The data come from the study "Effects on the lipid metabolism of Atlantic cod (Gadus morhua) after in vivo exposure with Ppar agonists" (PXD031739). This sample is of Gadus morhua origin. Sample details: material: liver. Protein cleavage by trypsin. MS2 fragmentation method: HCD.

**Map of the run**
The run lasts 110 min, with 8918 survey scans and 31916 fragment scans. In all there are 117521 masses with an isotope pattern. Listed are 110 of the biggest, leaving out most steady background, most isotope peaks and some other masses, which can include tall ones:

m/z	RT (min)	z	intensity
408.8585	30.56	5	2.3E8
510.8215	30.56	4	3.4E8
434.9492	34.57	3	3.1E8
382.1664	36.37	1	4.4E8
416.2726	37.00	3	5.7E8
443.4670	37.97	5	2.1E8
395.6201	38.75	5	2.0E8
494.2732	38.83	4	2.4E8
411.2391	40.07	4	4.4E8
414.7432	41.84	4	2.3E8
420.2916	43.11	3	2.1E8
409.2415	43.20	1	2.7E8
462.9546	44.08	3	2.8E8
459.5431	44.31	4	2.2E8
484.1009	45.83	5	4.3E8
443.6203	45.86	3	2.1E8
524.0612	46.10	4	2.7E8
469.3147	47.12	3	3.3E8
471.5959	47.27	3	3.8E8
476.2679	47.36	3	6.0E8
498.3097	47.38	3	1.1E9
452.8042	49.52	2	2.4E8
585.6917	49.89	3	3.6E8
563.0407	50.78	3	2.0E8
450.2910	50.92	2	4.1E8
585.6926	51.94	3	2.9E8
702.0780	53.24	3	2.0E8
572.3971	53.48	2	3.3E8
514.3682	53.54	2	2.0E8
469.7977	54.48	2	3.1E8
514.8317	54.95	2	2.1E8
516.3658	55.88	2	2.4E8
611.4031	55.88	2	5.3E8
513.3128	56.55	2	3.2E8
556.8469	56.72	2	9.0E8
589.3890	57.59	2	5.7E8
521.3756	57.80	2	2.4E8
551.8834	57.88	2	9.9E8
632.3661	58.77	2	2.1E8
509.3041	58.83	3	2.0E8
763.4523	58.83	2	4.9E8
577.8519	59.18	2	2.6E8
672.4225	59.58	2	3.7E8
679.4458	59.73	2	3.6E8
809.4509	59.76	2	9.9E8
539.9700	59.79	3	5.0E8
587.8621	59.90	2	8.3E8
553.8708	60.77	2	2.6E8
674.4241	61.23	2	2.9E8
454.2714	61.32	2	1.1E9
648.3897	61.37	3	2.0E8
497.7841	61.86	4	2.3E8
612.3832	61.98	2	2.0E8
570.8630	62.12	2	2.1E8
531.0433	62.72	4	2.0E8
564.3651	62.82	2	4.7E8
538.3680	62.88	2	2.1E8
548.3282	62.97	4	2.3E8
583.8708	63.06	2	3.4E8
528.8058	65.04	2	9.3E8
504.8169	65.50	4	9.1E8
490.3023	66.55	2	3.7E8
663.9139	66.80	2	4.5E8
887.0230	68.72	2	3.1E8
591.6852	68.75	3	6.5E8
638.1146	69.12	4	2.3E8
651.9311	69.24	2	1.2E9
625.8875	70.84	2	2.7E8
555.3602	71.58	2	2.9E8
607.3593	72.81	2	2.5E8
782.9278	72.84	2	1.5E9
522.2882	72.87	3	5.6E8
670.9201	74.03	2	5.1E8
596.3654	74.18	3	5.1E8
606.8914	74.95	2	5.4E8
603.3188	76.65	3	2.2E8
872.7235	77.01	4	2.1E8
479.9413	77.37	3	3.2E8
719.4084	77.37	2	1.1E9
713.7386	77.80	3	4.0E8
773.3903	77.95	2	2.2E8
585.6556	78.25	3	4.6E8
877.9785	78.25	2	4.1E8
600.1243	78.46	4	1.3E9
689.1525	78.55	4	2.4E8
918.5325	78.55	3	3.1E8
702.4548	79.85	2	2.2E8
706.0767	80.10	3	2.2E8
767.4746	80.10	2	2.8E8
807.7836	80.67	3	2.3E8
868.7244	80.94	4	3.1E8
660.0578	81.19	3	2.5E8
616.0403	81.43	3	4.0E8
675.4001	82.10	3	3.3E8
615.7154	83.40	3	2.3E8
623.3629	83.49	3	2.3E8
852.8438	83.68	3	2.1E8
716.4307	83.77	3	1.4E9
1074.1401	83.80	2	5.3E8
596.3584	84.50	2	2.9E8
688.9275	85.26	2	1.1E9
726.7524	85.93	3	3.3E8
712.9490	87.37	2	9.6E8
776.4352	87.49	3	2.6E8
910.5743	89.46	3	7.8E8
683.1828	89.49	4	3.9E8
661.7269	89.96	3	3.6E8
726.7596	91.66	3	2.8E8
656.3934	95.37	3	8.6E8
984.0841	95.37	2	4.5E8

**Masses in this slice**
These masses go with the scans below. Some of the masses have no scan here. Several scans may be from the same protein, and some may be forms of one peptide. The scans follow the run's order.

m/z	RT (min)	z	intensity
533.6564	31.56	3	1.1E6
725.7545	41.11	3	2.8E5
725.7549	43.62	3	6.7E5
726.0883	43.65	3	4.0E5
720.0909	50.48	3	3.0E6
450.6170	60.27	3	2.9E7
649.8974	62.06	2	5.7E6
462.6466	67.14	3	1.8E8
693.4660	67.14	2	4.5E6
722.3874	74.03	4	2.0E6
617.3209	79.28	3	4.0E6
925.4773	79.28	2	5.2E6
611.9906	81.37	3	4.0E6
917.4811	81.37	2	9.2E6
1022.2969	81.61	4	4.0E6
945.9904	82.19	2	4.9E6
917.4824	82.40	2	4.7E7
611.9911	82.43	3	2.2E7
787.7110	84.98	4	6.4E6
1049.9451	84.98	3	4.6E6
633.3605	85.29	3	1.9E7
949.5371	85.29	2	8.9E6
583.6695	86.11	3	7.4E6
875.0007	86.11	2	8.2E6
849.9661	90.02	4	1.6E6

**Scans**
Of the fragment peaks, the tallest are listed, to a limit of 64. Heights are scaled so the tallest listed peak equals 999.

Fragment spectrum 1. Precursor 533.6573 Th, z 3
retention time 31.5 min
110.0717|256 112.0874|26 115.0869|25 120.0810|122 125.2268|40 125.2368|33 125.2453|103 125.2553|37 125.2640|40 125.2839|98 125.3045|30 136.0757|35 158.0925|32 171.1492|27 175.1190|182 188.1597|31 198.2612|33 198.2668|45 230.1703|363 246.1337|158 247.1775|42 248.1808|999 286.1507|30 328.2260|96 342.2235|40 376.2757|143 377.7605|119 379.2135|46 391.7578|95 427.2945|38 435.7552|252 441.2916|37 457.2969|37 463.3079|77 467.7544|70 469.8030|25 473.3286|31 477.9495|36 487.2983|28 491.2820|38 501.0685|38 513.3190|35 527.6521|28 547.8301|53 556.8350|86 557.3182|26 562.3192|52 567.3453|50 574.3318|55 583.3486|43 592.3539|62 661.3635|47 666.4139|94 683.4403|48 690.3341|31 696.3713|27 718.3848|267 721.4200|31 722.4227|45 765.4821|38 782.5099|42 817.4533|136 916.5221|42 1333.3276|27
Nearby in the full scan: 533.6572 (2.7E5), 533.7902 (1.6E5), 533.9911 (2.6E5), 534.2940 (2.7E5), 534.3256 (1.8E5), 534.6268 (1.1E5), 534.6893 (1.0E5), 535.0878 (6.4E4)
Fragment annotation: 175.1190 (y1+ +R), 487.2983 (y4+ +ALQ), 574.3318 (y5+ +S), 661.3635 (y6+ +S), 718.3848 (y7+ +G), 817.4533 (y8+ +V), 916.5221 (y9+ +V), 683.4403 (b4+), 342.2235 (b4++), 782.5099 (b5+ +V), 391.7578 (b5++), 441.2916 (b6++ +V), 469.8030 (b7++ +G), 513.3190 (b8++ +S), 556.8350 (b9++ +S), 592.3539 (b10++ +A), 158.0925 (y1-NH3+), 286.1507 (y2-NH3+), 567.3453 (b3-NH3+), 666.4139 (b4-NH3+), 765.4821 (b5-NH3+), 547.8301 (b9-H2O++), 583.3486 (b10-H2O++), 527.6521 (precursor-H2O+++), 112.0874 (immonium R-NH3), 230.1703 (tag ion)
Shortlist:
1. [TMT6plex]-RPTVVVGSSALQR [very strong]
Protein: NADH-ubiquinone oxidoreductase 75 kDa subunit, mitochondrial (LOC115542279, A0A8C4Z1Y8)

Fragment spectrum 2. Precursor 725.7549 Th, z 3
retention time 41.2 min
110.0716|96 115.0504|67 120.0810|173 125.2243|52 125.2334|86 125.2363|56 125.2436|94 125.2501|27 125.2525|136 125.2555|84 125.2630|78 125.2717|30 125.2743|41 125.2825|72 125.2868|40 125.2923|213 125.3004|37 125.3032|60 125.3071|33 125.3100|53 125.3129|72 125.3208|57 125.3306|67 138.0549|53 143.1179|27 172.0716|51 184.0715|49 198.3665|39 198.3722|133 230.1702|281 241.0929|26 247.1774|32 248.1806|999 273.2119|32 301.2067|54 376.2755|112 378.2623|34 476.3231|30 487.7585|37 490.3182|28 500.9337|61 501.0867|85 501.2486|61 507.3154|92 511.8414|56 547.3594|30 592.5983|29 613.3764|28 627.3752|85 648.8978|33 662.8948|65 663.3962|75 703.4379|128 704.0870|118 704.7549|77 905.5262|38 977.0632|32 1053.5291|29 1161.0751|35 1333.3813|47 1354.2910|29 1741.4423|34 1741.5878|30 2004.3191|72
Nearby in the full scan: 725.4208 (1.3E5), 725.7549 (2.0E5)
Fragment annotation: 376.2755 (y1+ +K[TMT6plex]), 507.3154 (y2+ +M), 703.4379 (y4+ +PV), 301.2067 (b1+ +[TMT6plex]-A), 378.2623 (b3++ +PK[TMT6plex]), 476.3231 (b5++ +PV), 511.8414 (b6++ +A), 547.3594 (b7++ +A), 627.3752 (b8++ +C[Carbamidomethyl]), 662.8948 (b9++ +A), 273.2119 (a1+), 704.0870 (precursor-CH4SO+++), 230.1702 (tag ion), 663.3962 (b9++ 13C)
Shortlist:
1. [TMT6plex]-APK[TMT6plex]PVAAC[Carbamidomethyl]AM[Oxidation]PVMK[TMT6plex] picked at isotope +1 [strong]
Protein: NADH-ubiquinone oxidoreductase 75 kDa subunit, mitochondrial (LOC115542279, A0A8C4Z1Y8)

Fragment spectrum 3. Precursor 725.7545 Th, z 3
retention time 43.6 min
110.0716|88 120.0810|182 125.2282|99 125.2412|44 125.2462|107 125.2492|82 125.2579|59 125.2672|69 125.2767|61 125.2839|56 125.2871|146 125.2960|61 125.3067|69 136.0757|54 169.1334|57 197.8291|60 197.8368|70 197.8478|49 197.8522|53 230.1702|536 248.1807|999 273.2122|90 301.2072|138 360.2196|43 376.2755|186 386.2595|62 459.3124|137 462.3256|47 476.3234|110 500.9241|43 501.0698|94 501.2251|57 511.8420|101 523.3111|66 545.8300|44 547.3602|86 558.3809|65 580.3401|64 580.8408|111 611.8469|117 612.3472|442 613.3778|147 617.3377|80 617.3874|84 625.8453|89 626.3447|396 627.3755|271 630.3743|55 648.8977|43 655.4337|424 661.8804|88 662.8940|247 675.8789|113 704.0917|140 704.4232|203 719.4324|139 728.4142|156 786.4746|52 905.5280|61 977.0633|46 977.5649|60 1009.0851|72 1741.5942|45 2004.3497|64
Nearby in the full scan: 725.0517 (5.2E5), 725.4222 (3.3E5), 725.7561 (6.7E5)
Fragment annotation: 376.2755 (y1+ +K[TMT6plex]), 523.3111 (y2+ +M[Oxidation]), 719.4324 (y4+ +PV), 360.2196 (y4++), 301.2072 (b1+ +[TMT6plex]-A), 476.3234 (b5++), 511.8420 (b6++ +A), 547.3602 (b7++ +A), 627.3755 (b8++ +C[Carbamidomethyl]), 662.8940 (b9++ +A), 728.4142 (b10++ +M), 459.3124 (y2-CH4SO+), 558.3809 (y3-CH4SO+), 655.4337 (y4-CH4SO+), 786.4746 (y5-CH4SO+), 273.2122 (a1+), 704.0917 (precursor-CH4SO+++), 230.1702 (tag ion), 704.4232 (precursor-CH4SO+++ 13C)
Shortlist:
1. [TMT6plex]-APK[TMT6plex]PVAAC[Carbamidomethyl]AMPVM[Oxidation]K[TMT6plex] picked at isotope +1 [very strong]
Protein: NADH-ubiquinone oxidoreductase 75 kDa subunit, mitochondrial (LOC115542279, A0A8C4Z1Y8)

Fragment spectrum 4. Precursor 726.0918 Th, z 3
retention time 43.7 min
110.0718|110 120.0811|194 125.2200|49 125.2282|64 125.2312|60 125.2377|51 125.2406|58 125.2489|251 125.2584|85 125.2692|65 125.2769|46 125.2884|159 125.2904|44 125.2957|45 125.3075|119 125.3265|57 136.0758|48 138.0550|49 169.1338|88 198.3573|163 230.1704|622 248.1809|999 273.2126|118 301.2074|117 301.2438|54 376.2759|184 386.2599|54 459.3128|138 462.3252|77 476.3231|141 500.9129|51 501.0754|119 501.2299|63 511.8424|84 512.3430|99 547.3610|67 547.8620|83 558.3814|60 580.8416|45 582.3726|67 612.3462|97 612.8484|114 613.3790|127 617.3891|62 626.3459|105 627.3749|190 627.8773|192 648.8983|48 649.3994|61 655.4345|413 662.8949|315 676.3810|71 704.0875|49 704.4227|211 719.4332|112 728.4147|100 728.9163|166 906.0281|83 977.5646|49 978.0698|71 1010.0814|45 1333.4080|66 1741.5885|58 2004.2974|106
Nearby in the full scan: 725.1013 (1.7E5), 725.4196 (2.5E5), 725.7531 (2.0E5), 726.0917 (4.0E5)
Fragment annotation: 376.2759 (y1+ +K[TMT6plex]), 719.4332 (y4+ +PVM[Oxidation]), 301.2074 (b1+ +[TMT6plex]-A), 476.3231 (b5++), 511.8424 (b6++ +A), 547.3610 (b7++ +A), 627.3749 (b8++ +C[Carbamidomethyl]), 662.8949 (b9++ +A), 728.4147 (b10++ +M), 459.3128 (y2-CH4SO+), 558.3814 (y3-CH4SO+), 655.4345 (y4-CH4SO+), 273.2126 (a1+), 704.0875 (precursor-CH4SO+++), 230.1704 (tag ion), 512.3430 (b6++ 13C), 547.8620 (b7++ 13C), 627.8773 (b8++ 13C), 704.4227 (precursor-CH4SO+++ 13C), 728.9163 (b10++ 13C)
Shortlist:
1. [TMT6plex]-APK[TMT6plex]PVAAC[Carbamidomethyl]AMPVM[Oxidation]K[TMT6plex] picked at isotope +2 [very strong]
Protein: NADH-ubiquinone oxidoreductase 75 kDa subunit, mitochondrial (LOC115542279, A0A8C4Z1Y8)

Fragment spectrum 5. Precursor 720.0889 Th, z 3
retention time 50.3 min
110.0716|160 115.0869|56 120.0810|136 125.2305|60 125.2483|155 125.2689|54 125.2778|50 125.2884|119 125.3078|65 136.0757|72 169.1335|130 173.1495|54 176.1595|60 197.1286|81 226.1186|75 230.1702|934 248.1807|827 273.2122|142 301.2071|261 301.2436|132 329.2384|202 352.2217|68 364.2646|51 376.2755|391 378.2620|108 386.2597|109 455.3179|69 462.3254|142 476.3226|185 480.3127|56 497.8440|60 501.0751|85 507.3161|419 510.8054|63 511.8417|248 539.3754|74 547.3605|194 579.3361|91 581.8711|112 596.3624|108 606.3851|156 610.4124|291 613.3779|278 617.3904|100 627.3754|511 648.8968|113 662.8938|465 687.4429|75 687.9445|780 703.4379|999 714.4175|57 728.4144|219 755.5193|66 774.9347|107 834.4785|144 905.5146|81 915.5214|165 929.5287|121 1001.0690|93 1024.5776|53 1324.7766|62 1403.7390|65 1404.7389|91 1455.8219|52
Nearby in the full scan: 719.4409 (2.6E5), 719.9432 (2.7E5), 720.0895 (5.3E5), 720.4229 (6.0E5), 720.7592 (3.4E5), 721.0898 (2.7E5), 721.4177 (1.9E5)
Fragment annotation: 376.2755 (y1+ +K[TMT6plex]), 507.3161 (y2+ +M), 606.3851 (y3+ +V), 703.4379 (y4+ +P), 352.2217 (y4++), 834.4785 (y5+ +M), 905.5146 (y6+ +A), 1403.7390 (y11+), 929.5287 (y13++ +PK[TMT6plex]), 301.2071 (b1+ +[TMT6plex]-A), 755.5193 (b3+ +PK[TMT6plex]), 378.2620 (b3++), 476.3226 (b5++ +PV), 511.8417 (b6++ +A), 547.3605 (b7++ +A), 627.3754 (b8++ +C[Carbamidomethyl]), 1324.7766 (b9+ +A), 662.8938 (b9++), 1455.8219 (b10+ +M), 728.4144 (b10++), 273.2122 (a1+), 714.4175 (precursor-NH3+++), 169.1335 (int(PV-CO)), 197.1286 (int(PV)), 455.3179 (int(PK[TMT6plex])), 230.1702 (tag ion), 1404.7389 (y11+ 13C)
Shortlist:
1. [TMT6plex]-APK[TMT6plex]PVAAC[Carbamidomethyl]AMPVMK[TMT6plex] [very strong]
Protein: NADH-ubiquinone oxidoreductase 75 kDa subunit, mitochondrial (LOC115542279, A0A8C4Z1Y8)

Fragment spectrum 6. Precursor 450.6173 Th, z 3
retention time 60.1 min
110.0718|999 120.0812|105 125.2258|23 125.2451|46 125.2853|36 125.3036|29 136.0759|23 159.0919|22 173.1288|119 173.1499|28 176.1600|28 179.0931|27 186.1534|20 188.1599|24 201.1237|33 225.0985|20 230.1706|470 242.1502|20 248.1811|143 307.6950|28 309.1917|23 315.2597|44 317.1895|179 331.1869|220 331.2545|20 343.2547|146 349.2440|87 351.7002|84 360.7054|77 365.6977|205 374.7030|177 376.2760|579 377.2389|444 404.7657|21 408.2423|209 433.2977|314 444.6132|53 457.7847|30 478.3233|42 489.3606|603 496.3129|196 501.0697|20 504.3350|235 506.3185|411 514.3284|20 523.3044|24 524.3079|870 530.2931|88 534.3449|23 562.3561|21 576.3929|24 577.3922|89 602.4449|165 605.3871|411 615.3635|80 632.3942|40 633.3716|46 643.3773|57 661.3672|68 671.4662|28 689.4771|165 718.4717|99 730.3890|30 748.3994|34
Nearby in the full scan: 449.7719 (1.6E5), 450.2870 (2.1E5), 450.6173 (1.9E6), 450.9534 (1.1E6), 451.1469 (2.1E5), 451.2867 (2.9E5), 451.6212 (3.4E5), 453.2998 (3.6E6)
Fragment annotation: 376.2760 (y1+ +K[TMT6plex]), 489.3606 (y2+ +L), 602.4449 (y3+ +L), 689.4771 (y4+ +S), 377.2389 (b1+ +[TMT6plex]-F), 524.3079 (b2+ +F), 661.3672 (b3+ +H), 331.1869 (b3++), 748.3994 (b4+ +S), 374.7030 (b4++), 671.4662 (y4-H2O+), 404.7657 (y5-H2O++), 730.3890 (b4-H2O+), 365.6977 (b4-H2O++), 349.2440 (a1+), 496.3129 (a2+), 633.3716 (a3+), 444.6132 (precursor-H2O+++), 173.1288 (int(SL-CO)), 201.1237 (int(SL)), 225.0985 (int(HS)), 110.0718 (immonium H), 120.0812 (immonium F), 230.1706 (tag ion)
Shortlist:
1. [TMT6plex]-FFHSLLK[TMT6plex] [very strong]
Protein: Histamine N-methyltransferase (HNMT, A0A8C4YUW5)

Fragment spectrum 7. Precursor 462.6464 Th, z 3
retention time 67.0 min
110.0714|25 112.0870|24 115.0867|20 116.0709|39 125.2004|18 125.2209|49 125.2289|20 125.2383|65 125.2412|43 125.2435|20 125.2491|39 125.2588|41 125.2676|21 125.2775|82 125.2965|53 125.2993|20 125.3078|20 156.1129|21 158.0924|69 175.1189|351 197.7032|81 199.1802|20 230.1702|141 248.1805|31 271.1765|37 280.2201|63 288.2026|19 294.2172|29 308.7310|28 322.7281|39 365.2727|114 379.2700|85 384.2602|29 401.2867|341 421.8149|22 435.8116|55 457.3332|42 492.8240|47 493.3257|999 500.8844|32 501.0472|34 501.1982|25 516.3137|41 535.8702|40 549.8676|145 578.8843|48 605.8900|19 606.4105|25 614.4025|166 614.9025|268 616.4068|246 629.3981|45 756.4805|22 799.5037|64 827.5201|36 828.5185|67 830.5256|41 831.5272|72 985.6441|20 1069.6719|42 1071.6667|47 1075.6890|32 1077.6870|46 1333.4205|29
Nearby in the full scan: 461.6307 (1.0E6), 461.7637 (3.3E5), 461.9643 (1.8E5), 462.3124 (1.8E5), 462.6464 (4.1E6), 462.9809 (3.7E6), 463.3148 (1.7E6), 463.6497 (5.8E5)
Fragment annotation: 175.1189 (y1+ +R), 288.2026 (y2+ +L), 401.2867 (y3+ +L), 516.3137 (y4+ +D), 629.3981 (y5+ +L), 799.5037 (y7+ +GI), 294.2172 (b1++ +[TMT6plex]-K[TMT6plex]), 322.7281 (b2++ +G), 379.2700 (b3++ +I), 435.8116 (b4++ +L), 985.6441 (b5+ +D), 493.3257 (b5++), 549.8676 (b6++ +L), 606.4105 (b7++ +L), 158.0924 (y1-NH3+), 271.1765 (y2-NH3+), 384.2602 (y3-NH3+), 112.0870 (immonium R-NH3), 230.1702 (tag ion)
Shortlist:
1. [TMT6plex]-K[TMT6plex]GILDLLR [very strong]
Protein: Histamine N-methyltransferase (HNMT, A0A8C4YUW5)

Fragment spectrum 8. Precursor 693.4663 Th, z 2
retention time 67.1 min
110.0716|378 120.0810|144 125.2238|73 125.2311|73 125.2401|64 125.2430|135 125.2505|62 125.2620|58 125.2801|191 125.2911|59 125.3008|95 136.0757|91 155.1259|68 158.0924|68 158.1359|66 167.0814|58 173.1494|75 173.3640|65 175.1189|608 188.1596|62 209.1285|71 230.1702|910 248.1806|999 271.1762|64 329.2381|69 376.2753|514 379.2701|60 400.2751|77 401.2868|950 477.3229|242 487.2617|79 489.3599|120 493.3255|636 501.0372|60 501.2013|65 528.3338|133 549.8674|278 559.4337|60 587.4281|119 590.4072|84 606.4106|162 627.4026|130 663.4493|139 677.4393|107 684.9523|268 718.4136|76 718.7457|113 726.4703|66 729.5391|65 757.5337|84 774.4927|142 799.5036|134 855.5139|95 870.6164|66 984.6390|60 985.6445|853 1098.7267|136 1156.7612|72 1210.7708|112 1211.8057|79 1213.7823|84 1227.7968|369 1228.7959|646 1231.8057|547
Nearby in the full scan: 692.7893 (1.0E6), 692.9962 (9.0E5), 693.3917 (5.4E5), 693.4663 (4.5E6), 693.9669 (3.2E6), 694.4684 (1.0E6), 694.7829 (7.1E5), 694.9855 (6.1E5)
Same neutral mass as scan 7, at another charge and at about the same time. Shared peaks include scan 7's b5+, b5++, b6++, b7++, y1+, y3+ and y7+.
Fragment annotation: 175.1189 (y1+ +R), 401.2868 (y3+ +LL), 799.5036 (y7+), 587.4281 (b1+ +[TMT6plex]-K[TMT6plex]), 757.5337 (b3+ +GI), 870.6164 (b4+ +L), 985.6445 (b5+ +D), 493.3255 (b5++), 1098.7267 (b6+ +L), 549.8674 (b6++), 1211.8057 (b7+ +L), 606.4106 (b7++), 158.0924 (y1-NH3+), 271.1762 (y2-NH3+), 559.4337 (a1+), 729.5391 (a3+), 684.9523 (precursor-NH3++), 230.1702 (tag ion)
Shortlist:
1. [TMT6plex]-K[TMT6plex]GILDLLR [strong]
Protein: Histamine N-methyltransferase (HNMT, A0A8C4YUW5)

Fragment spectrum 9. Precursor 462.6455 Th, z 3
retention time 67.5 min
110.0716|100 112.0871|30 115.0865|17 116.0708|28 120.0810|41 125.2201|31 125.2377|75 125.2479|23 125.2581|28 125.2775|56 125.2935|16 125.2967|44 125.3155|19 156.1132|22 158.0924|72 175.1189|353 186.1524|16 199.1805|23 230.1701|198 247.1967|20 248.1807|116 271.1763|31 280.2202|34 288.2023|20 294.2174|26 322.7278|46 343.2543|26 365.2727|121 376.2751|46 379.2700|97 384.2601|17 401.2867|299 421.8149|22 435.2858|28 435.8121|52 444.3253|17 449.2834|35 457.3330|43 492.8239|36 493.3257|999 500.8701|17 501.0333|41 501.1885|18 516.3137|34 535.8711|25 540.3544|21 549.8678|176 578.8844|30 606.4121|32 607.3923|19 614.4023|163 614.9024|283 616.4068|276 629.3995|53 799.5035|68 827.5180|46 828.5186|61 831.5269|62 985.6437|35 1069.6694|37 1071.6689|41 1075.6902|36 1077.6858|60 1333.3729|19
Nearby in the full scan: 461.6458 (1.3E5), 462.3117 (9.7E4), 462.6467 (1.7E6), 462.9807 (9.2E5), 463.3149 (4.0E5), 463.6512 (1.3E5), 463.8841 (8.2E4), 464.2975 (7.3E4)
The same precursor as scan 7. Recurring here: scan 7's b6++, b7++, y1+, y2+, y3+, y4+, y5+ and y7+.
Fragment annotation: 175.1189 (y1+ +R), 288.2023 (y2+ +L), 401.2867 (y3+ +L), 516.3137 (y4+ +D), 629.3995 (y5+ +L), 799.5035 (y7+ +GI), 294.2174 (b1++ +[TMT6plex]-K[TMT6plex]), 322.7278 (b2++ +G), 379.2700 (b3++ +I), 435.8121 (b4++ +L), 985.6437 (b5+ +D), 493.3257 (b5++), 549.8678 (b6++ +L), 606.4121 (b7++ +L), 158.0924 (y1-NH3+), 271.1763 (y2-NH3+), 384.2601 (y3-NH3+), 112.0871 (immonium R-NH3), 230.1701 (tag ion)
Shortlist:
1. [TMT6plex]-K[TMT6plex]GILDLLR [very strong]
Protein: Histamine N-methyltransferase (HNMT, A0A8C4YUW5)

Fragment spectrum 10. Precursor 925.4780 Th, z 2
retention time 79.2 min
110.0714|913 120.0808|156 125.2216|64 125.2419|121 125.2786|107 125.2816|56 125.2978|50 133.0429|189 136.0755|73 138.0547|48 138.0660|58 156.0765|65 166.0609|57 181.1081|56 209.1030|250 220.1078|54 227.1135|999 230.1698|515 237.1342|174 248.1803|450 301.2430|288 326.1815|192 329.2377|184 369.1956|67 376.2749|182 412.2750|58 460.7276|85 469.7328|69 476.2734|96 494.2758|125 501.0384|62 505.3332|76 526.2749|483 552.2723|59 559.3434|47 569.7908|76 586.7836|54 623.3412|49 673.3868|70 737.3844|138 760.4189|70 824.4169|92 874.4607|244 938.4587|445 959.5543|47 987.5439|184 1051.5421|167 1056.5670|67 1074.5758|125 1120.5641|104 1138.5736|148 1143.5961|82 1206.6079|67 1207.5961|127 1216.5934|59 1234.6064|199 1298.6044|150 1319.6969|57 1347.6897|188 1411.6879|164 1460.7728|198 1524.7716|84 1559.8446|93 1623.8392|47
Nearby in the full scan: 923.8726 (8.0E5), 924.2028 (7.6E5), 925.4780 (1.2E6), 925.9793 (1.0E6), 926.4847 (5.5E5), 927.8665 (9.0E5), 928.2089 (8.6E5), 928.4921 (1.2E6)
Fragment annotation: 227.1135 (y2+ +HA), 326.1815 (y3+ +V), 329.2377 (b1+ +[TMT6plex]-V), 476.2734 (b2+ +M[Oxidation]), 623.3412 (b3+ +F), 737.3844 (b4+ +N), 824.4169 (b5+ +S), 938.4587 (b6+ +N), 1051.5421 (b7+ +L), 1138.5736 (b8+ +S), 1298.6044 (b9+ +C[Carbamidomethyl]), 1411.6879 (b10+ +L), 1524.7716 (b11+ +L), 1623.8392 (b12+ +V), 209.1030 (y2-H2O+), 412.2750 (b2-CH4SO+), 559.3434 (b3-CH4SO+), 673.3868 (b4-CH4SO+), 760.4189 (b5-CH4SO+), 874.4607 (b6-CH4SO+), 987.5439 (b7-CH4SO+), 1074.5758 (b8-CH4SO+), 1120.5641 (b8-H2O+), 1234.6064 (b9-CH4SO+), 1347.6897 (b10-CH4SO+), 1460.7728 (b11-CH4SO+), 1559.8446 (b12-CH4SO+), 301.2430 (a1+), 237.1342 (int(VH)), 110.0714 (immonium H), 120.0808 (immonium F), 133.0429 (immonium C(cam)), 230.1698 (tag ion)
Shortlist:
1. [TMT6plex]-VM[Oxidation]FNSNLSC[Carbamidomethyl]LLVHA [very strong]
Protein: Histamine N-methyltransferase (HNMT, A0A8C4YUW5)

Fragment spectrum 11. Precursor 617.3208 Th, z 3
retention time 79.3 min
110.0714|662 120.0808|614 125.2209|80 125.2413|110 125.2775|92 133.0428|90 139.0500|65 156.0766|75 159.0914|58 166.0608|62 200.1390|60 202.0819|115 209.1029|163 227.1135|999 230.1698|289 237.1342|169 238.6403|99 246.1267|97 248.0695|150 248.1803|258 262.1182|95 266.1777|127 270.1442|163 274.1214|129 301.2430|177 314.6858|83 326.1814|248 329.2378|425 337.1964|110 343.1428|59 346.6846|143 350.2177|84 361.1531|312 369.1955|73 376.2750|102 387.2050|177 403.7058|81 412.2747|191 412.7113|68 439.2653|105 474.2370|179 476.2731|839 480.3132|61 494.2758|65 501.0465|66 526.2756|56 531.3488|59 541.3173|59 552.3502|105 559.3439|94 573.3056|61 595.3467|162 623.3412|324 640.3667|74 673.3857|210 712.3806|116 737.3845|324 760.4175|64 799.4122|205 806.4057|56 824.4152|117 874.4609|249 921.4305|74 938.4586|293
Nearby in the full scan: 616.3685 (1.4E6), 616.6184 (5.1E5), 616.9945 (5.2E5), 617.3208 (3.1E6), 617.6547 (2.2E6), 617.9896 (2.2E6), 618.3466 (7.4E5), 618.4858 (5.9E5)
Same neutral mass as scan 10, at another charge and at about the same time. Recurring here: scan 10's b1+, b2+, b3+, b4+, b5+, b6+, y2+ and y3+.
Fragment annotation: 227.1135 (y2+ +HA), 326.1814 (y3+ +V), 439.2653 (y4+ +L), 552.3502 (y5+ +L), 712.3806 (y6+ +C[Carbamidomethyl]), 799.4122 (y7+ +S), 329.2378 (b1+ +[TMT6plex]-V), 476.2731 (b2+ +M[Oxidation]), 623.3412 (b3+ +F), 737.3845 (b4+ +N), 824.4152 (b5+ +S), 938.4586 (b6+ +N), 209.1029 (y2-H2O+), 412.2747 (b2-CH4SO+), 559.3439 (b3-CH4SO+), 673.3857 (b4-CH4SO+), 760.4175 (b5-CH4SO+), 806.4057 (b5-H2O+), 874.4609 (b6-CH4SO+), 921.4305 (b6-NH3+), 301.2430 (a1+), 595.3467 (a3+), 202.0819 (int(NS)), 237.1342 (int(VH)), 246.1267 (int(C[Carbamidomethyl]L-CO)), 248.0695 (int(SC[Carbamidomethyl])), 262.1182 (int(FN)), 274.1214 (int(C[Carbamidomethyl]L)), 343.1428 (int(LSC[Carbamidomethyl]-H2O)), 350.2177 (int(LVH)), 361.1531 (int(LSC[Carbamidomethyl])), 387.2050 (int(C[Carbamidomethyl]LL)), 474.2370 (int(LSC[Carbamidomethyl]L)), 110.0714 (immonium H), 120.0808 (immonium F), 133.0428 (immonium C(cam)), 230.1698 (tag ion)
Shortlist:
1. [TMT6plex]-VM[Oxidation]FNSNLSC[Carbamidomethyl]LLVHA [very strong]
Protein: Histamine N-methyltransferase (HNMT, A0A8C4YUW5)

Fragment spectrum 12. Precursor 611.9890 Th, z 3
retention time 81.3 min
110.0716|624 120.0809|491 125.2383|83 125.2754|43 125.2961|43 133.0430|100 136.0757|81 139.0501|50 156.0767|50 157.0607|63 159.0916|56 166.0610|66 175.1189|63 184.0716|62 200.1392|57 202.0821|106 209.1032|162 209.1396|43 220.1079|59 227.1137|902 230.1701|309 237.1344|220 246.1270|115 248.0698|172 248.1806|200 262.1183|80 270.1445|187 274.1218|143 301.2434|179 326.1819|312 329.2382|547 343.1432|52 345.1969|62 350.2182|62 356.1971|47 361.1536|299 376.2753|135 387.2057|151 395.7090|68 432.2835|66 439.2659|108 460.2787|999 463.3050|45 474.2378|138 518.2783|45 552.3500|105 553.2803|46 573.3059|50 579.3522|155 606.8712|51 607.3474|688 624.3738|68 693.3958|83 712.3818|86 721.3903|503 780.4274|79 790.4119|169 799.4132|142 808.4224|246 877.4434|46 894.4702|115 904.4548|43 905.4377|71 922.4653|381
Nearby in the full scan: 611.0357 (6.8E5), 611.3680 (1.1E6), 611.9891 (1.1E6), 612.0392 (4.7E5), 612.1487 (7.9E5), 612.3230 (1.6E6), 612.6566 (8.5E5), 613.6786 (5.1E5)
Against scan 11, this peptide measures about 16.00 Da lighter. Shared peaks include that scan's b1+, y2+, y3+, y4+, y5+, y6+ and y7+. Shifted by that mass: scan 11's b2+ to 460.2787, b3+ to 607.3474, b4+ to 721.3903, b5+ to 808.4224, b6+ to 922.4653.
Fragment annotation: 227.1137 (y2+ +HA), 326.1819 (y3+ +V), 439.2659 (y4+ +L), 552.3500 (y5+ +L), 712.3818 (y6+ +C[Carbamidomethyl]), 799.4132 (y7+ +S), 329.2382 (b1+ +[TMT6plex]-V), 460.2787 (b2+ +M), 607.3474 (b3+ +F), 721.3903 (b4+ +N), 808.4224 (b5+ +S), 922.4653 (b6+ +N), 209.1032 (y2-H2O+), 790.4119 (b5-H2O+), 904.4548 (b6-H2O+), 905.4377 (b6-NH3+), 301.2434 (a1+), 432.2835 (a2+), 579.3522 (a3+), 693.3958 (a4+), 780.4274 (a5+), 894.4702 (a6+), 184.0716 (int(NS-H2O)), 202.0821 (int(NS)), 209.1396 (int(VH-CO)), 237.1344 (int(VH)), 246.1270 (int(C[Carbamidomethyl]L-CO)), 248.0698 (int(SC[Carbamidomethyl])), 262.1183 (int(FN)), 274.1218 (int(C[Carbamidomethyl]L)), 343.1432 (int(LSC[Carbamidomethyl]-H2O)), 350.2182 (int(LVH)), 361.1536 (int(LSC[Carbamidomethyl])), 387.2057 (int(C[Carbamidomethyl]LL)), 463.3050 (int(LLVH)), 474.2378 (int(LSC[Carbamidomethyl]L)), 110.0716 (immonium H), 120.0809 (immonium F), 133.0430 (immonium C(cam)), 230.1701 (tag ion)
Shortlist:
1. [TMT6plex]-VMFNSNLSC[Carbamidomethyl]LLVHA [very strong]
Protein: Histamine N-methyltransferase (HNMT, A0A8C4YUW5)

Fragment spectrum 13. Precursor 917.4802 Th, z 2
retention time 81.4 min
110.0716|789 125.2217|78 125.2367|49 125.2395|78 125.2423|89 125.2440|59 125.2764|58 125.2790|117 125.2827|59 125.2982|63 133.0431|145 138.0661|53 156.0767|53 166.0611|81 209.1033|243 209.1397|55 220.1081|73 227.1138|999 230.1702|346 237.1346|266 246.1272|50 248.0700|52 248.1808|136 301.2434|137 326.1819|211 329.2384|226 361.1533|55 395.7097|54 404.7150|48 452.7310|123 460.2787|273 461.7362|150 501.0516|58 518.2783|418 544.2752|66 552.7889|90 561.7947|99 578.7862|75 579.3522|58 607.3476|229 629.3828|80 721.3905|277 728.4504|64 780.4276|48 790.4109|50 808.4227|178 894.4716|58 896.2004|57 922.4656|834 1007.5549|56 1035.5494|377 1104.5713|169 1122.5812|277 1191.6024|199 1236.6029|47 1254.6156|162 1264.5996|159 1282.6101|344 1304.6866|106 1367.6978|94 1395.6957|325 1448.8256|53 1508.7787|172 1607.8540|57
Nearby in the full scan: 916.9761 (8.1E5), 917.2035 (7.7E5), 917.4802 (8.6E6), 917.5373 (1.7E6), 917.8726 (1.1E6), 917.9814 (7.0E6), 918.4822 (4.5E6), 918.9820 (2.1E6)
The same neutral mass as scan 12, at another charge and at about the same time. Shared peaks include that scan's b1+, b2+, b3+, b4+, b5+, b6+, y2+ and y3+.
Fragment annotation: 227.1138 (y2+ +HA), 326.1819 (y3+ +V), 329.2384 (b1+ +[TMT6plex]-V), 460.2787 (b2+ +M), 607.3476 (b3+ +F), 721.3905 (b4+ +N), 808.4227 (b5+ +S), 922.4656 (b6+ +N), 1035.5494 (b7+ +L), 1122.5812 (b8+ +S), 1282.6101 (b9+ +C[Carbamidomethyl]), 1395.6957 (b10+ +L), 1508.7787 (b11+ +L), 1607.8540 (b12+ +V), 209.1033 (y2-H2O+), 790.4109 (b5-H2O+), 1104.5713 (b8-H2O+), 1264.5996 (b9-H2O+), 301.2434 (a1+), 579.3522 (a3+), 780.4276 (a5+), 894.4716 (a6+), 1007.5549 (a7+), 1254.6156 (a9+), 1367.6978 (a10+), 209.1397 (int(VH-CO)), 237.1346 (int(VH)), 248.0700 (int(SC[Carbamidomethyl])), 361.1533 (int(LSC[Carbamidomethyl])), 110.0716 (immonium H), 133.0431 (immonium C(cam)), 230.1702 (tag ion)
Shortlist:
1. [TMT6plex]-VMFNSNLSC[Carbamidomethyl]LLVHA [very strong]
Protein: Histamine N-methyltransferase (HNMT, A0A8C4YUW5)

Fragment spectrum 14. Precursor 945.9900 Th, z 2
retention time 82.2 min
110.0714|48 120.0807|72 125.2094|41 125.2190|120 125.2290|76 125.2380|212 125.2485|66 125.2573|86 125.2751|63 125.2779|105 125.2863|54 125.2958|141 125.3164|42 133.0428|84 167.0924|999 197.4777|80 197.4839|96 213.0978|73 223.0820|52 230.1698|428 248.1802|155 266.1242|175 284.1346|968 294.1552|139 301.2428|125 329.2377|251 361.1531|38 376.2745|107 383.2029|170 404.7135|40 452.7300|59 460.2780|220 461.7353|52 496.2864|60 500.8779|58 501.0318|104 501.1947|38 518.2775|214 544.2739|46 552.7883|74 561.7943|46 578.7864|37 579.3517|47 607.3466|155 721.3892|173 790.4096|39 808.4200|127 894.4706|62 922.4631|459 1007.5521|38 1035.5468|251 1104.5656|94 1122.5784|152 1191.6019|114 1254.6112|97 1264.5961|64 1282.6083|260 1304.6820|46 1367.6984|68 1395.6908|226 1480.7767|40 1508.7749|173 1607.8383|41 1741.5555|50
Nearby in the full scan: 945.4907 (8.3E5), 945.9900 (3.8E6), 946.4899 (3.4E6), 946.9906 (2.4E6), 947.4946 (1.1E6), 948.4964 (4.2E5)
Against scan 13, this peptide measures about 57.02 Da heavier. Recurring here: scan 13's b5+, b6+, b7+, b8+, b9+, b10+, b11+ and b12+. Moved by the same mass: that scan's y2+ to 284.1346, y3+ to 383.2029.
Fragment annotation: 284.1346 (y2+ +H[Carbamidomethyl]A), 383.2029 (y3+ +V), 496.2864 (y4+ +L), 329.2377 (b1+ +[TMT6plex]-V), 460.2780 (b2+ +M), 607.3466 (b3+ +F), 721.3892 (b4+ +N), 808.4200 (b5+ +S), 922.4631 (b6+ +N), 1035.5468 (b7+ +L), 1122.5784 (b8+ +S), 1282.6083 (b9+ +C[Carbamidomethyl]), 1395.6908 (b10+ +L), 1508.7749 (b11+ +L), 1607.8383 (b12+ +V), 266.1242 (y2-H2O+), 790.4096 (b5-H2O+), 1104.5656 (b8-H2O+), 1264.5961 (b9-H2O+), 301.2428 (a1+), 579.3517 (a3+), 894.4706 (a6+), 1007.5521 (a7+), 1254.6112 (a9+), 1367.6984 (a10+), 1480.7767 (a11+), 294.1552 (int(VH[Carbamidomethyl])), 361.1531 (int(LSC[Carbamidomethyl])), 110.0714 (immonium H), 120.0807 (immonium F), 133.0428 (immonium C(cam)), 230.1698 (tag ion)
Shortlist:
1. [TMT6plex]-VMFNSNLSC[Carbamidomethyl]LLVH[Carbamidomethyl]A [moderate]
Protein: Histamine N-methyltransferase (HNMT, A0A8C4YUW5), if the peptide is right

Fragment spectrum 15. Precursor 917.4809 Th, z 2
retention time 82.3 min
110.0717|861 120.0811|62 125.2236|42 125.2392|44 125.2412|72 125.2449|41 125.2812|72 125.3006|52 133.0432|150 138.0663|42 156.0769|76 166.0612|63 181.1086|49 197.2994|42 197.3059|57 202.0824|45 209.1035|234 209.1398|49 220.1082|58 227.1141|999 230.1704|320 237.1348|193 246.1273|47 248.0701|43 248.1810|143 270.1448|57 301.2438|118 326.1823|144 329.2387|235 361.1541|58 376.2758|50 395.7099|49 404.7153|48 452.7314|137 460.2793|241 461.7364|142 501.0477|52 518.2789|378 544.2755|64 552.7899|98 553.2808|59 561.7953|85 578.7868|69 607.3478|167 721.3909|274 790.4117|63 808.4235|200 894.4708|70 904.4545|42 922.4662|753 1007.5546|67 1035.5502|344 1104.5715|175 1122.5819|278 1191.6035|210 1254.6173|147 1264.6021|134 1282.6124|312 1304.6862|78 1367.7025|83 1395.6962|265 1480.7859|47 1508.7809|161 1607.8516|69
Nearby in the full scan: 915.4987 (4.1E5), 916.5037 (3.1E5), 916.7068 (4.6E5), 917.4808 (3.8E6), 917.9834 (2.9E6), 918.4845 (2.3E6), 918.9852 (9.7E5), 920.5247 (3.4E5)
The same precursor as scan 13. Shared peaks include that scan's b7+, b8+, b9+, b10+, b11+, b12+, y2+ and y3+.
Fragment annotation: 227.1141 (y2+ +HA), 326.1823 (y3+ +V), 329.2387 (b1+ +[TMT6plex]-V), 460.2793 (b2+ +M), 607.3478 (b3+ +F), 721.3909 (b4+ +N), 808.4235 (b5+ +S), 922.4662 (b6+ +N), 1035.5502 (b7+ +L), 1122.5819 (b8+ +S), 1282.6124 (b9+ +C[Carbamidomethyl]), 1395.6962 (b10+ +L), 1508.7809 (b11+ +L), 1607.8516 (b12+ +V), 209.1035 (y2-H2O+), 790.4117 (b5-H2O+), 904.4545 (b6-H2O+), 1104.5715 (b8-H2O+), 1264.6021 (b9-H2O+), 301.2438 (a1+), 894.4708 (a6+), 1007.5546 (a7+), 1254.6173 (a9+), 1367.7025 (a10+), 1480.7859 (a11+), 202.0824 (int(NS)), 209.1398 (int(VH-CO)), 237.1348 (int(VH)), 248.0701 (int(SC[Carbamidomethyl])), 361.1541 (int(LSC[Carbamidomethyl])), 110.0717 (immonium H), 120.0811 (immonium F), 133.0432 (immonium C(cam)), 230.1704 (tag ion)
Shortlist:
1. [TMT6plex]-VMFNSNLSC[Carbamidomethyl]LLVHA [very strong]
Protein: Histamine N-methyltransferase (HNMT, A0A8C4YUW5)

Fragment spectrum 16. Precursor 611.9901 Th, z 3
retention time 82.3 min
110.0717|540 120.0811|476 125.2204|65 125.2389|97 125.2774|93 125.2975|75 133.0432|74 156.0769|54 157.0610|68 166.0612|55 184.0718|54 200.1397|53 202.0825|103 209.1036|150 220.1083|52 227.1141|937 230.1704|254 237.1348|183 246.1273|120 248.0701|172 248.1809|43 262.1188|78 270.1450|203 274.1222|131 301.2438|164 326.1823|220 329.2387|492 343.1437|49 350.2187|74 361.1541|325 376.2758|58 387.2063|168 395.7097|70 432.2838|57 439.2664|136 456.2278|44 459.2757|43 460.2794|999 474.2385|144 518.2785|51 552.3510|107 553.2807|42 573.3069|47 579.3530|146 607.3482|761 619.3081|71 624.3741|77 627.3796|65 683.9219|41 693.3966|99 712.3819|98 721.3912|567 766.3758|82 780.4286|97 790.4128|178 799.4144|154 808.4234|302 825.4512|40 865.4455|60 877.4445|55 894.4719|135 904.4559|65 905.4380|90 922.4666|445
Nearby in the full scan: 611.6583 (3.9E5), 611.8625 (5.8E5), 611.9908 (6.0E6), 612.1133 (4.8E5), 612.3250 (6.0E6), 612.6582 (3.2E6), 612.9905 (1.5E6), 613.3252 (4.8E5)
The same neutral mass as scan 15, at another charge and at about the same time. The peaks in common include scan 15's b1+, b2+, b3+, b4+, b5+, b6+, y2+ and y3+.
Fragment annotation: 227.1141 (y2+ +HA), 326.1823 (y3+ +V), 439.2664 (y4+ +L), 552.3510 (y5+ +L), 712.3819 (y6+ +C[Carbamidomethyl]), 799.4144 (y7+ +S), 329.2387 (b1+ +[TMT6plex]-V), 460.2794 (b2+ +M), 607.3482 (b3+ +F), 721.3912 (b4+ +N), 808.4234 (b5+ +S), 922.4666 (b6+ +N), 209.1036 (y2-H2O+), 790.4128 (b5-H2O+), 904.4559 (b6-H2O+), 905.4380 (b6-NH3+), 301.2438 (a1+), 432.2838 (a2+), 579.3530 (a3+), 693.3966 (a4+), 780.4286 (a5+), 894.4719 (a6+), 184.0718 (int(NS-H2O)), 202.0825 (int(NS)), 237.1348 (int(VH)), 246.1273 (int(C[Carbamidomethyl]L-CO)), 248.0701 (int(SC[Carbamidomethyl])), 262.1188 (int(FN)), 274.1222 (int(C[Carbamidomethyl]L)), 343.1437 (int(LSC[Carbamidomethyl]-H2O)), 350.2187 (int(LVH)), 361.1541 (int(LSC[Carbamidomethyl])), 387.2063 (int(C[Carbamidomethyl]LL)), 474.2385 (int(LSC[Carbamidomethyl]L)), 110.0717 (immonium H), 120.0811 (immonium F), 133.0432 (immonium C(cam)), 230.1704 (tag ion)
Shortlist:
1. [TMT6plex]-VMFNSNLSC[Carbamidomethyl]LLVHA [very strong]
Protein: Histamine N-methyltransferase (HNMT, A0A8C4YUW5)

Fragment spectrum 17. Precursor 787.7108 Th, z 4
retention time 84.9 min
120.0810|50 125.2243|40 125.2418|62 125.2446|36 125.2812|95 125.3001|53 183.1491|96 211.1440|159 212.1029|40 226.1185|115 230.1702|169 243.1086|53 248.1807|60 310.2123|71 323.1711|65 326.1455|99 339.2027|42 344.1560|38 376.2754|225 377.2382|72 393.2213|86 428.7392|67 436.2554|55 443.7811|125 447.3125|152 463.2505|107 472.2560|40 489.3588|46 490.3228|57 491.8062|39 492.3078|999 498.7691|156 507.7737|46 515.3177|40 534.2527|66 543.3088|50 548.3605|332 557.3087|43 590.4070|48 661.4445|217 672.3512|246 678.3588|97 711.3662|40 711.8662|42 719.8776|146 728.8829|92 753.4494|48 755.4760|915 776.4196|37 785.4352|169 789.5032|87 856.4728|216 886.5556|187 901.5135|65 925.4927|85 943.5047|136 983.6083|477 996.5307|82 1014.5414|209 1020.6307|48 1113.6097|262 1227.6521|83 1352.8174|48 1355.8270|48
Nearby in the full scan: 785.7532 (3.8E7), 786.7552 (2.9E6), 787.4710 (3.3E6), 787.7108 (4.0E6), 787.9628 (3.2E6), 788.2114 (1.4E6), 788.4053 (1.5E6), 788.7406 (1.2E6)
Fragment annotation: 376.2754 (y1+ +K[TMT6plex]), 447.3125 (y2+ +A), 548.3605 (y3+ +T), 661.4445 (y4+ +L), 789.5032 (y5+ +Q), 886.5556 (y6+ +P), 443.7811 (y6++), 983.6083 (y7+ +P), 492.3078 (y7++), 543.3088 (b3+ +[TMT6plex]-QAN), 672.3512 (b4+ +E), 785.4352 (b5+ +L), 856.4728 (b6+ +A), 943.5047 (b7+ +S), 1014.5414 (b8+ +A), 1113.6097 (b9+ +V), 1227.6521 (b10+ +N), 925.4927 (b7-H2O+), 996.5307 (b8-H2O+), 515.3177 (a3+), 183.1491 (int(PL-CO)), 211.1440 (int(PL)), 226.1185 (int(PQ)), 243.1086 (int(NQ)), 310.2123 (int(PLV)), 323.1711 (int(PPQ)), 326.1455 (int(NQT-H2O)), 339.2027 (int(PQL)), 344.1560 (int(NQT)), 436.2554 (int(PPQL)), 230.1702 (tag ion)
Shortlist:
1. [TMT6plex]-QANELASAVNQTLLTAPLVPPQLTAK[TMT6plex] picked at isotope +1 [very strong]
Protein: NADH-ubiquinone oxidoreductase 75 kDa subunit, mitochondrial (LOC115542279, A0A8C4Z1Y8)

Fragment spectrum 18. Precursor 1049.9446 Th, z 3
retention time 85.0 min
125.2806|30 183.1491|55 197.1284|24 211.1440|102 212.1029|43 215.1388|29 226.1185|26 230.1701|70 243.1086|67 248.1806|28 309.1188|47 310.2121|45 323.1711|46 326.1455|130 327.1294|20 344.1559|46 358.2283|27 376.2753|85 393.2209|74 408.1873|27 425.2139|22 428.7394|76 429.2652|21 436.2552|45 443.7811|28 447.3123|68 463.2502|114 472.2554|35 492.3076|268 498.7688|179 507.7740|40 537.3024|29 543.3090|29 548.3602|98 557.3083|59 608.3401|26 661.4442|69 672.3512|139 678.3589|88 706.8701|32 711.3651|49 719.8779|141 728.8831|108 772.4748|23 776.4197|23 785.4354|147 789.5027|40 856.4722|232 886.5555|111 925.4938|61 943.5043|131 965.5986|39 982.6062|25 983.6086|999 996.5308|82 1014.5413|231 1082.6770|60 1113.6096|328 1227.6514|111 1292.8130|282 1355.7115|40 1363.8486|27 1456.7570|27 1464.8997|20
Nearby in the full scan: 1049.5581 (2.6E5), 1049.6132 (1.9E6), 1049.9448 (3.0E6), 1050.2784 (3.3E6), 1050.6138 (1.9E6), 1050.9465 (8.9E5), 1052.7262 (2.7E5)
Fragment annotation: 376.2753 (y1+ +K[TMT6plex]), 447.3123 (y2+ +A), 548.3602 (y3+ +T), 661.4442 (y4+ +L), 789.5027 (y5+ +Q), 886.5555 (y6+ +P), 443.7811 (y6++), 983.6086 (y7+ +P), 492.3076 (y7++), 1082.6770 (y8+ +V), 1292.8130 (y10+ +PL), 1363.8486 (y11+ +A), 1464.8997 (y12+ +T), 358.2283 (b1+ +[TMT6plex]-Q), 429.2652 (b2+ +A), 543.3090 (b3+ +N), 672.3512 (b4+ +E), 785.4354 (b5+ +L), 856.4722 (b6+ +A), 943.5043 (b7+ +S), 1014.5413 (b8+ +A), 1113.6096 (b9+ +V), 1227.6514 (b10+ +N), 1355.7115 (b11+ +Q), 1456.7570 (b12+ +T), 772.4748 (y5-NH3+), 965.5986 (y7-H2O+), 925.4938 (b7-H2O+), 996.5308 (b8-H2O+), 183.1491 (int(PL-CO)), 197.1284 (int(VP)), 211.1440 (int(PL)), 215.1388 (int(TL)), 226.1185 (int(PQ)), 243.1086 (int(NQ)), 310.2121 (int(PLV)), 323.1711 (int(PPQ)), 326.1455 (int(NQT-H2O)), 344.1559 (int(NQT)), 436.2552 (int(PPQL)), 537.3024 (int(PPQLT)), 608.3401 (int(PPQLTA)), 230.1701 (tag ion)
Shortlist:
1. [TMT6plex]-QANELASAVNQTLLTAPLVPPQLTAK[TMT6plex] picked at isotope +1 [very strong]
Protein: NADH-ubiquinone oxidoreductase 75 kDa subunit, mitochondrial (LOC115542279, A0A8C4Z1Y8)

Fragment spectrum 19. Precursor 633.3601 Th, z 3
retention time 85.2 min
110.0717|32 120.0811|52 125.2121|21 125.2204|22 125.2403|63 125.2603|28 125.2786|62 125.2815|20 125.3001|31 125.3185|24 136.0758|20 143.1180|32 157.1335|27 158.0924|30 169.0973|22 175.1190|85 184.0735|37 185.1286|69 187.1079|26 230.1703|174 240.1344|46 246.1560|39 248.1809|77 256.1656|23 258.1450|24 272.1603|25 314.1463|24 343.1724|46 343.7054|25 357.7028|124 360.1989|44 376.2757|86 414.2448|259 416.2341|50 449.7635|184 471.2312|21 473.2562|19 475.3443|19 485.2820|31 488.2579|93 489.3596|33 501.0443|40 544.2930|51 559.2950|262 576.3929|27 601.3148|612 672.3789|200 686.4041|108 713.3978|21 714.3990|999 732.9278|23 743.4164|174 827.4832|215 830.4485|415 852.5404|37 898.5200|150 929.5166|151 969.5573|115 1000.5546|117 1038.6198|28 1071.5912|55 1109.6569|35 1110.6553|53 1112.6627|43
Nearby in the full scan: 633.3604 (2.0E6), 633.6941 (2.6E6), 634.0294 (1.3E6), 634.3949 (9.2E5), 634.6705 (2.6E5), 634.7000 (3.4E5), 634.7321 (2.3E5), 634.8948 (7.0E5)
Fragment annotation: 175.1190 (y1+ +R), 246.1560 (y2+ +A), 360.1989 (y3+ +N), 488.2579 (y4+ +Q), 559.2950 (y5+ +A), 672.3789 (y6+ +L), 743.4164 (y7+ +A), 830.4485 (y8+ +S), 929.5166 (y9+ +V), 1000.5546 (y10+ +A), 1071.5912 (y11+ +A), 416.2341 (b2+ +[TMT6plex]-AD), 473.2562 (b3+ +G), 544.2930 (b4+ +A), 601.3148 (b5+ +G), 714.3990 (b6+ +I), 827.4832 (b7+ +L), 898.5200 (b8+ +A), 969.5573 (b9+ +A), 158.0924 (y1-NH3+), 343.1724 (y3-NH3+), 471.2312 (y4-NH3+), 686.4041 (a6+), 157.1335 (int(LA-CO)), 169.0973 (int(VS-H2O)), 185.1286 (int(LA)), 187.1079 (int(VS)), 240.1344 (int(AVS-H2O)), 256.1656 (int(LAA)), 258.1450 (int(AVS)), 272.1603 (int(SAL)), 314.1463 (int(AQN)), 230.1703 (tag ion)
Shortlist:
1. [TMT6plex]-ADGAGILAAVSALAQNAR [very strong]
Protein: NADH-ubiquinone oxidoreductase 75 kDa subunit, mitochondrial (LOC115542279, A0A8C4Z1Y8)

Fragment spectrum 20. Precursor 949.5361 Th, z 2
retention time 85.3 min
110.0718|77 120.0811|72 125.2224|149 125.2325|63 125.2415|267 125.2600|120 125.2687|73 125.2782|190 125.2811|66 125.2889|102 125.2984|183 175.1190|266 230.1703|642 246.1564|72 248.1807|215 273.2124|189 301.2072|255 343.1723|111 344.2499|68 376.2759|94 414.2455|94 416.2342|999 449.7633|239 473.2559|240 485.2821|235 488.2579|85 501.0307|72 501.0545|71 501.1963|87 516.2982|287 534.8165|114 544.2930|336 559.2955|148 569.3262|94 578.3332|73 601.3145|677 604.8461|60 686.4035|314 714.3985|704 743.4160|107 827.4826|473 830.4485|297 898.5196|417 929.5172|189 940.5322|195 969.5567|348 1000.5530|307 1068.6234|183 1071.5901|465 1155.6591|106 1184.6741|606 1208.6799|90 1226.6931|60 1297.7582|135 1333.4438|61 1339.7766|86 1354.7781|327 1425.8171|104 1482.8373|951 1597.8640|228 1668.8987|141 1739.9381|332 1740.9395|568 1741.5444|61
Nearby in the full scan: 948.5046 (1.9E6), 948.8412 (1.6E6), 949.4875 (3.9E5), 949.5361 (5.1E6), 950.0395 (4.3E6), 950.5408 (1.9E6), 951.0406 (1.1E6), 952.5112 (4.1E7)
The same neutral mass as scan 19, in a different charge state and at about the same time. Shared peaks include scan 19's y2+, y4+, y5+, y7+, y8+, y9+, y10+ and y11+.
Fragment annotation: 175.1190 (y1+ +R), 246.1564 (y2+ +A), 488.2579 (y4+ +QN), 559.2955 (y5+ +A), 743.4160 (y7+ +AL), 830.4485 (y8+ +S), 929.5172 (y9+ +V), 1000.5530 (y10+ +A), 1071.5901 (y11+ +A), 1184.6741 (y12+ +L), 1297.7582 (y13+ +I), 1354.7781 (y14+ +G), 1425.8171 (y15+ +A), 1482.8373 (y16+ +G), 1597.8640 (y17+ +D), 301.2072 (b1+ +[TMT6plex]-A), 416.2342 (b2+ +D), 473.2559 (b3+ +G), 544.2930 (b4+ +A), 601.3145 (b5+ +G), 714.3985 (b6+ +I), 827.4826 (b7+ +L), 898.5196 (b8+ +A), 969.5567 (b9+ +A), 1068.6234 (b10+ +V), 1155.6591 (b11+ +S), 1226.6931 (b12+ +A), 1339.7766 (b13+ +L), 343.1723 (y3-NH3+), 1208.6799 (b12-H2O+), 273.2124 (a1+), 516.2982 (a4+), 686.4035 (a6+), 940.5322 (precursor-H2O++), 230.1703 (tag ion)
Shortlist:
1. [TMT6plex]-ADGAGILAAVSALAQNAR [very strong]
Protein: NADH-ubiquinone oxidoreductase 75 kDa subunit, mitochondrial (LOC115542279, A0A8C4Z1Y8)

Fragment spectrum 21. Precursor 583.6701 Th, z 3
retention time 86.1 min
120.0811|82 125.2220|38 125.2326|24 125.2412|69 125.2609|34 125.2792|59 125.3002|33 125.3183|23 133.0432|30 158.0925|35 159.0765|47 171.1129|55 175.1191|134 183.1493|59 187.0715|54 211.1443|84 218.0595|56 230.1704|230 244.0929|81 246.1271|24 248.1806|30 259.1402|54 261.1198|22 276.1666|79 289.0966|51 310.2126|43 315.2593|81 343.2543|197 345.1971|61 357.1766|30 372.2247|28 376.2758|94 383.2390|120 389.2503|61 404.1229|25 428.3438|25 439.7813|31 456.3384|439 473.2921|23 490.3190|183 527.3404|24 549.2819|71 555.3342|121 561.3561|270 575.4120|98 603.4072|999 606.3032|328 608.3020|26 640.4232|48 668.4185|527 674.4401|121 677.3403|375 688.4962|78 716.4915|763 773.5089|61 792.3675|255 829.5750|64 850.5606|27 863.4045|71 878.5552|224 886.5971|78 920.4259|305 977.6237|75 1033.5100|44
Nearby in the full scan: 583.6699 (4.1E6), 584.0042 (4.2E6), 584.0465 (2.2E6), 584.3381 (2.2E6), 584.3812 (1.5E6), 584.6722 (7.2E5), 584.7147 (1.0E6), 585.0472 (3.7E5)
Fragment annotation: 175.1191 (y1+ +R), 276.1666 (y2+ +T), 389.2503 (y3+ +I), 549.2819 (y4+ +C[Carbamidomethyl]), 606.3032 (y5+ +G), 677.3403 (y6+ +A), 792.3675 (y7+ +D), 863.4045 (y8+ +A), 920.4259 (y9+ +G), 1033.5100 (y10+ +L), 343.2543 (b1+ +[TMT6plex]-I), 456.3384 (b2+ +L), 603.4072 (b3+ +F), 716.4915 (b4+ +L), 829.5750 (b5+ +L), 886.5971 (b6+ +G), 158.0925 (y1-NH3+), 259.1402 (y2-NH3+), 372.2247 (y3-NH3+), 315.2593 (a1+), 428.3438 (a2+), 575.4120 (a3+), 688.4962 (a4+), 159.0765 (int(AD-CO)), 171.1129 (int(LG)), 187.0715 (int(AD)), 218.0595 (int(GC[Carbamidomethyl])), 244.0929 (int(GAD)), 289.0966 (int(AGC[Carbamidomethyl])), 357.1766 (int(LGAD)), 404.1229 (int(DAGC[Carbamidomethyl])), 120.0811 (immonium F), 133.0432 (immonium C(cam)), 230.1704 (tag ion)
Shortlist:
1. [TMT6plex]-ILFLLGADAGC[Carbamidomethyl]ITR [very strong]
Protein: NADH-ubiquinone oxidoreductase 75 kDa subunit, mitochondrial (LOC115542279, A0A8C4Z1Y8)

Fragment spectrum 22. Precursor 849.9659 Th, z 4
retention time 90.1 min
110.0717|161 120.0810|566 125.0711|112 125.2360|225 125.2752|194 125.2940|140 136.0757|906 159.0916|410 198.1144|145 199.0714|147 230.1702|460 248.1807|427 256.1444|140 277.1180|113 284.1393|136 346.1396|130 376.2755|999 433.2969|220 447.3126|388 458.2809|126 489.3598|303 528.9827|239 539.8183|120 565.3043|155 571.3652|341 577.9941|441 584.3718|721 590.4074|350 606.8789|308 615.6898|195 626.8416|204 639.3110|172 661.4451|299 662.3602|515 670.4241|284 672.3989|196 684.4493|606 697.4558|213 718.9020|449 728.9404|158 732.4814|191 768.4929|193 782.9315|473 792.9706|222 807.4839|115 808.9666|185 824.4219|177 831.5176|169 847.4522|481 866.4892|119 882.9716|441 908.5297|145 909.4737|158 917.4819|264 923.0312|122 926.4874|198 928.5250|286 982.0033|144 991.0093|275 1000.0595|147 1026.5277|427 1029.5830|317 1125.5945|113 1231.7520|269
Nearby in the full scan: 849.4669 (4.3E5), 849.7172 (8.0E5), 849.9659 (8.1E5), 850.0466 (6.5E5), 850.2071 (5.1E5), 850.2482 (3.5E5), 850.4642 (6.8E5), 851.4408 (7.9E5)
Fragment annotation: 376.2755 (y1+ +K[TMT6plex]), 489.3598 (y2+ +L), 590.4074 (y3+ +T), 661.4451 (y4+ +A), 732.4814 (y5+ +A), 1125.5945 (y8+ +DDY), 1026.5277 (y15++), 606.8789 (b6++), 672.3989 (b7++ +M), 728.9404 (b8++ +I), 792.9706 (b9++ +Q), 528.9827 (b9+++), 866.4892 (b10++ +M[Oxidation]), 577.9941 (b10+++), 923.0312 (b11++ +L), 615.6898 (b11+++), 831.5176 (b3-H2O+), 110.0717 (immonium H), 120.0810 (immonium F), 136.0757 (immonium Y), 230.1702 (tag ion)
Shortlist:
1. [TMT6plex]-K[TMT6plex]FDLIHMIQM[Oxidation]LYYVDDYAATLK[TMT6plex] picked at isotope +2 [very strong]
Protein: Histamine N-methyltransferase (HNMT, A0A8C4YUW5)

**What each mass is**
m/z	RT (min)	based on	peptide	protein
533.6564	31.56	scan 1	[TMT6plex]-RPTVVVGSSALQR	NADH-ubiquinone oxidoreductase 75 kDa subunit, mitochondrial (A0A8C4Z1Y8)
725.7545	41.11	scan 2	[TMT6plex]-APK[TMT6plex]PVAAC[Carbamidomethyl]AM[Oxidation]PVMK[TMT6plex] picked at isotope +1	NADH-ubiquinone oxidoreductase 75 kDa subunit, mitochondrial (A0A8C4Z1Y8)
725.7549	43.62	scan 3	[TMT6plex]-APK[TMT6plex]PVAAC[Carbamidomethyl]AMPVM[Oxidation]K[TMT6plex] picked at isotope +1	NADH-ubiquinone oxidoreductase 75 kDa subunit, mitochondrial (A0A8C4Z1Y8)
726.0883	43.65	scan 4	[TMT6plex]-APK[TMT6plex]PVAAC[Carbamidomethyl]AMPVM[Oxidation]K[TMT6plex] picked at isotope +2	NADH-ubiquinone oxidoreductase 75 kDa subunit, mitochondrial (A0A8C4Z1Y8)
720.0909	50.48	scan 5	[TMT6plex]-APK[TMT6plex]PVAAC[Carbamidomethyl]AMPVMK[TMT6plex]	NADH-ubiquinone oxidoreductase 75 kDa subunit, mitochondrial (A0A8C4Z1Y8)
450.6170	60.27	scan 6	[TMT6plex]-FFHSLLK[TMT6plex]	HNMT
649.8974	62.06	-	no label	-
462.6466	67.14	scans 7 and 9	[TMT6plex]-K[TMT6plex]GILDLLR	HNMT
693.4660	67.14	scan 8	[TMT6plex]-K[TMT6plex]GILDLLR	HNMT
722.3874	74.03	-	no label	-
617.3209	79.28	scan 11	[TMT6plex]-VM[Oxidation]FNSNLSC[Carbamidomethyl]LLVHA	HNMT
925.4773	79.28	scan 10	[TMT6plex]-VM[Oxidation]FNSNLSC[Carbamidomethyl]LLVHA	HNMT
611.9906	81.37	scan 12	[TMT6plex]-VMFNSNLSC[Carbamidomethyl]LLVHA	HNMT
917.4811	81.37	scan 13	[TMT6plex]-VMFNSNLSC[Carbamidomethyl]LLVHA	HNMT
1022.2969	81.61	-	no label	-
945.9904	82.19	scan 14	[TMT6plex]-VMFNSNLSC[Carbamidomethyl]LLVH[Carbamidomethyl]A (uncertain)	HNMT, if the peptide is right
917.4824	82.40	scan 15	[TMT6plex]-VMFNSNLSC[Carbamidomethyl]LLVHA	HNMT
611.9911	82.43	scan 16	[TMT6plex]-VMFNSNLSC[Carbamidomethyl]LLVHA	HNMT
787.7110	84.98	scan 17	[TMT6plex]-QANELASAVNQTLLTAPLVPPQLTAK[TMT6plex] picked at isotope +1	NADH-ubiquinone oxidoreductase 75 kDa subunit, mitochondrial (A0A8C4Z1Y8)
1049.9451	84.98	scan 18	[TMT6plex]-QANELASAVNQTLLTAPLVPPQLTAK[TMT6plex] picked at isotope +1	NADH-ubiquinone oxidoreductase 75 kDa subunit, mitochondrial (A0A8C4Z1Y8)
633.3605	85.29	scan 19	[TMT6plex]-ADGAGILAAVSALAQNAR	NADH-ubiquinone oxidoreductase 75 kDa subunit, mitochondrial (A0A8C4Z1Y8)
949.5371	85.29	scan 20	[TMT6plex]-ADGAGILAAVSALAQNAR	NADH-ubiquinone oxidoreductase 75 kDa subunit, mitochondrial (A0A8C4Z1Y8)
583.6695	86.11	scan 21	[TMT6plex]-ILFLLGADAGC[Carbamidomethyl]ITR	NADH-ubiquinone oxidoreductase 75 kDa subunit, mitochondrial (A0A8C4Z1Y8)
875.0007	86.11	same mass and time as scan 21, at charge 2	[TMT6plex]-ILFLLGADAGC[Carbamidomethyl]ITR	NADH-ubiquinone oxidoreductase 75 kDa subunit, mitochondrial (A0A8C4Z1Y8)
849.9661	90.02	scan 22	[TMT6plex]-K[TMT6plex]FDLIHMIQM[Oxidation]LYYVDDYAATLK[TMT6plex] picked at isotope +2	HNMT

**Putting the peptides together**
- Scans 1, 2, 3, 4, 5, 17, 18, 19, 20 and 21: 5 peptides of NADH-ubiquinone oxidoreductase 75 kDa subunit, mitochondrial (LOC115542279, A0A8C4Z1Y8). These scans cover residues 89-102, 475-505, 548-561 and 671-696 of its 731 residues.
- Scans 6, 7, 8, 9, 10, 11, 12, 13, 15, 16 and 22: 4 peptides of Histamine N-methyltransferase (HNMT, A0A8C4YUW5). These scans cover residues 135-163, 260-267 and 278-291 of its 291 residues. Scan 14 may belong here too.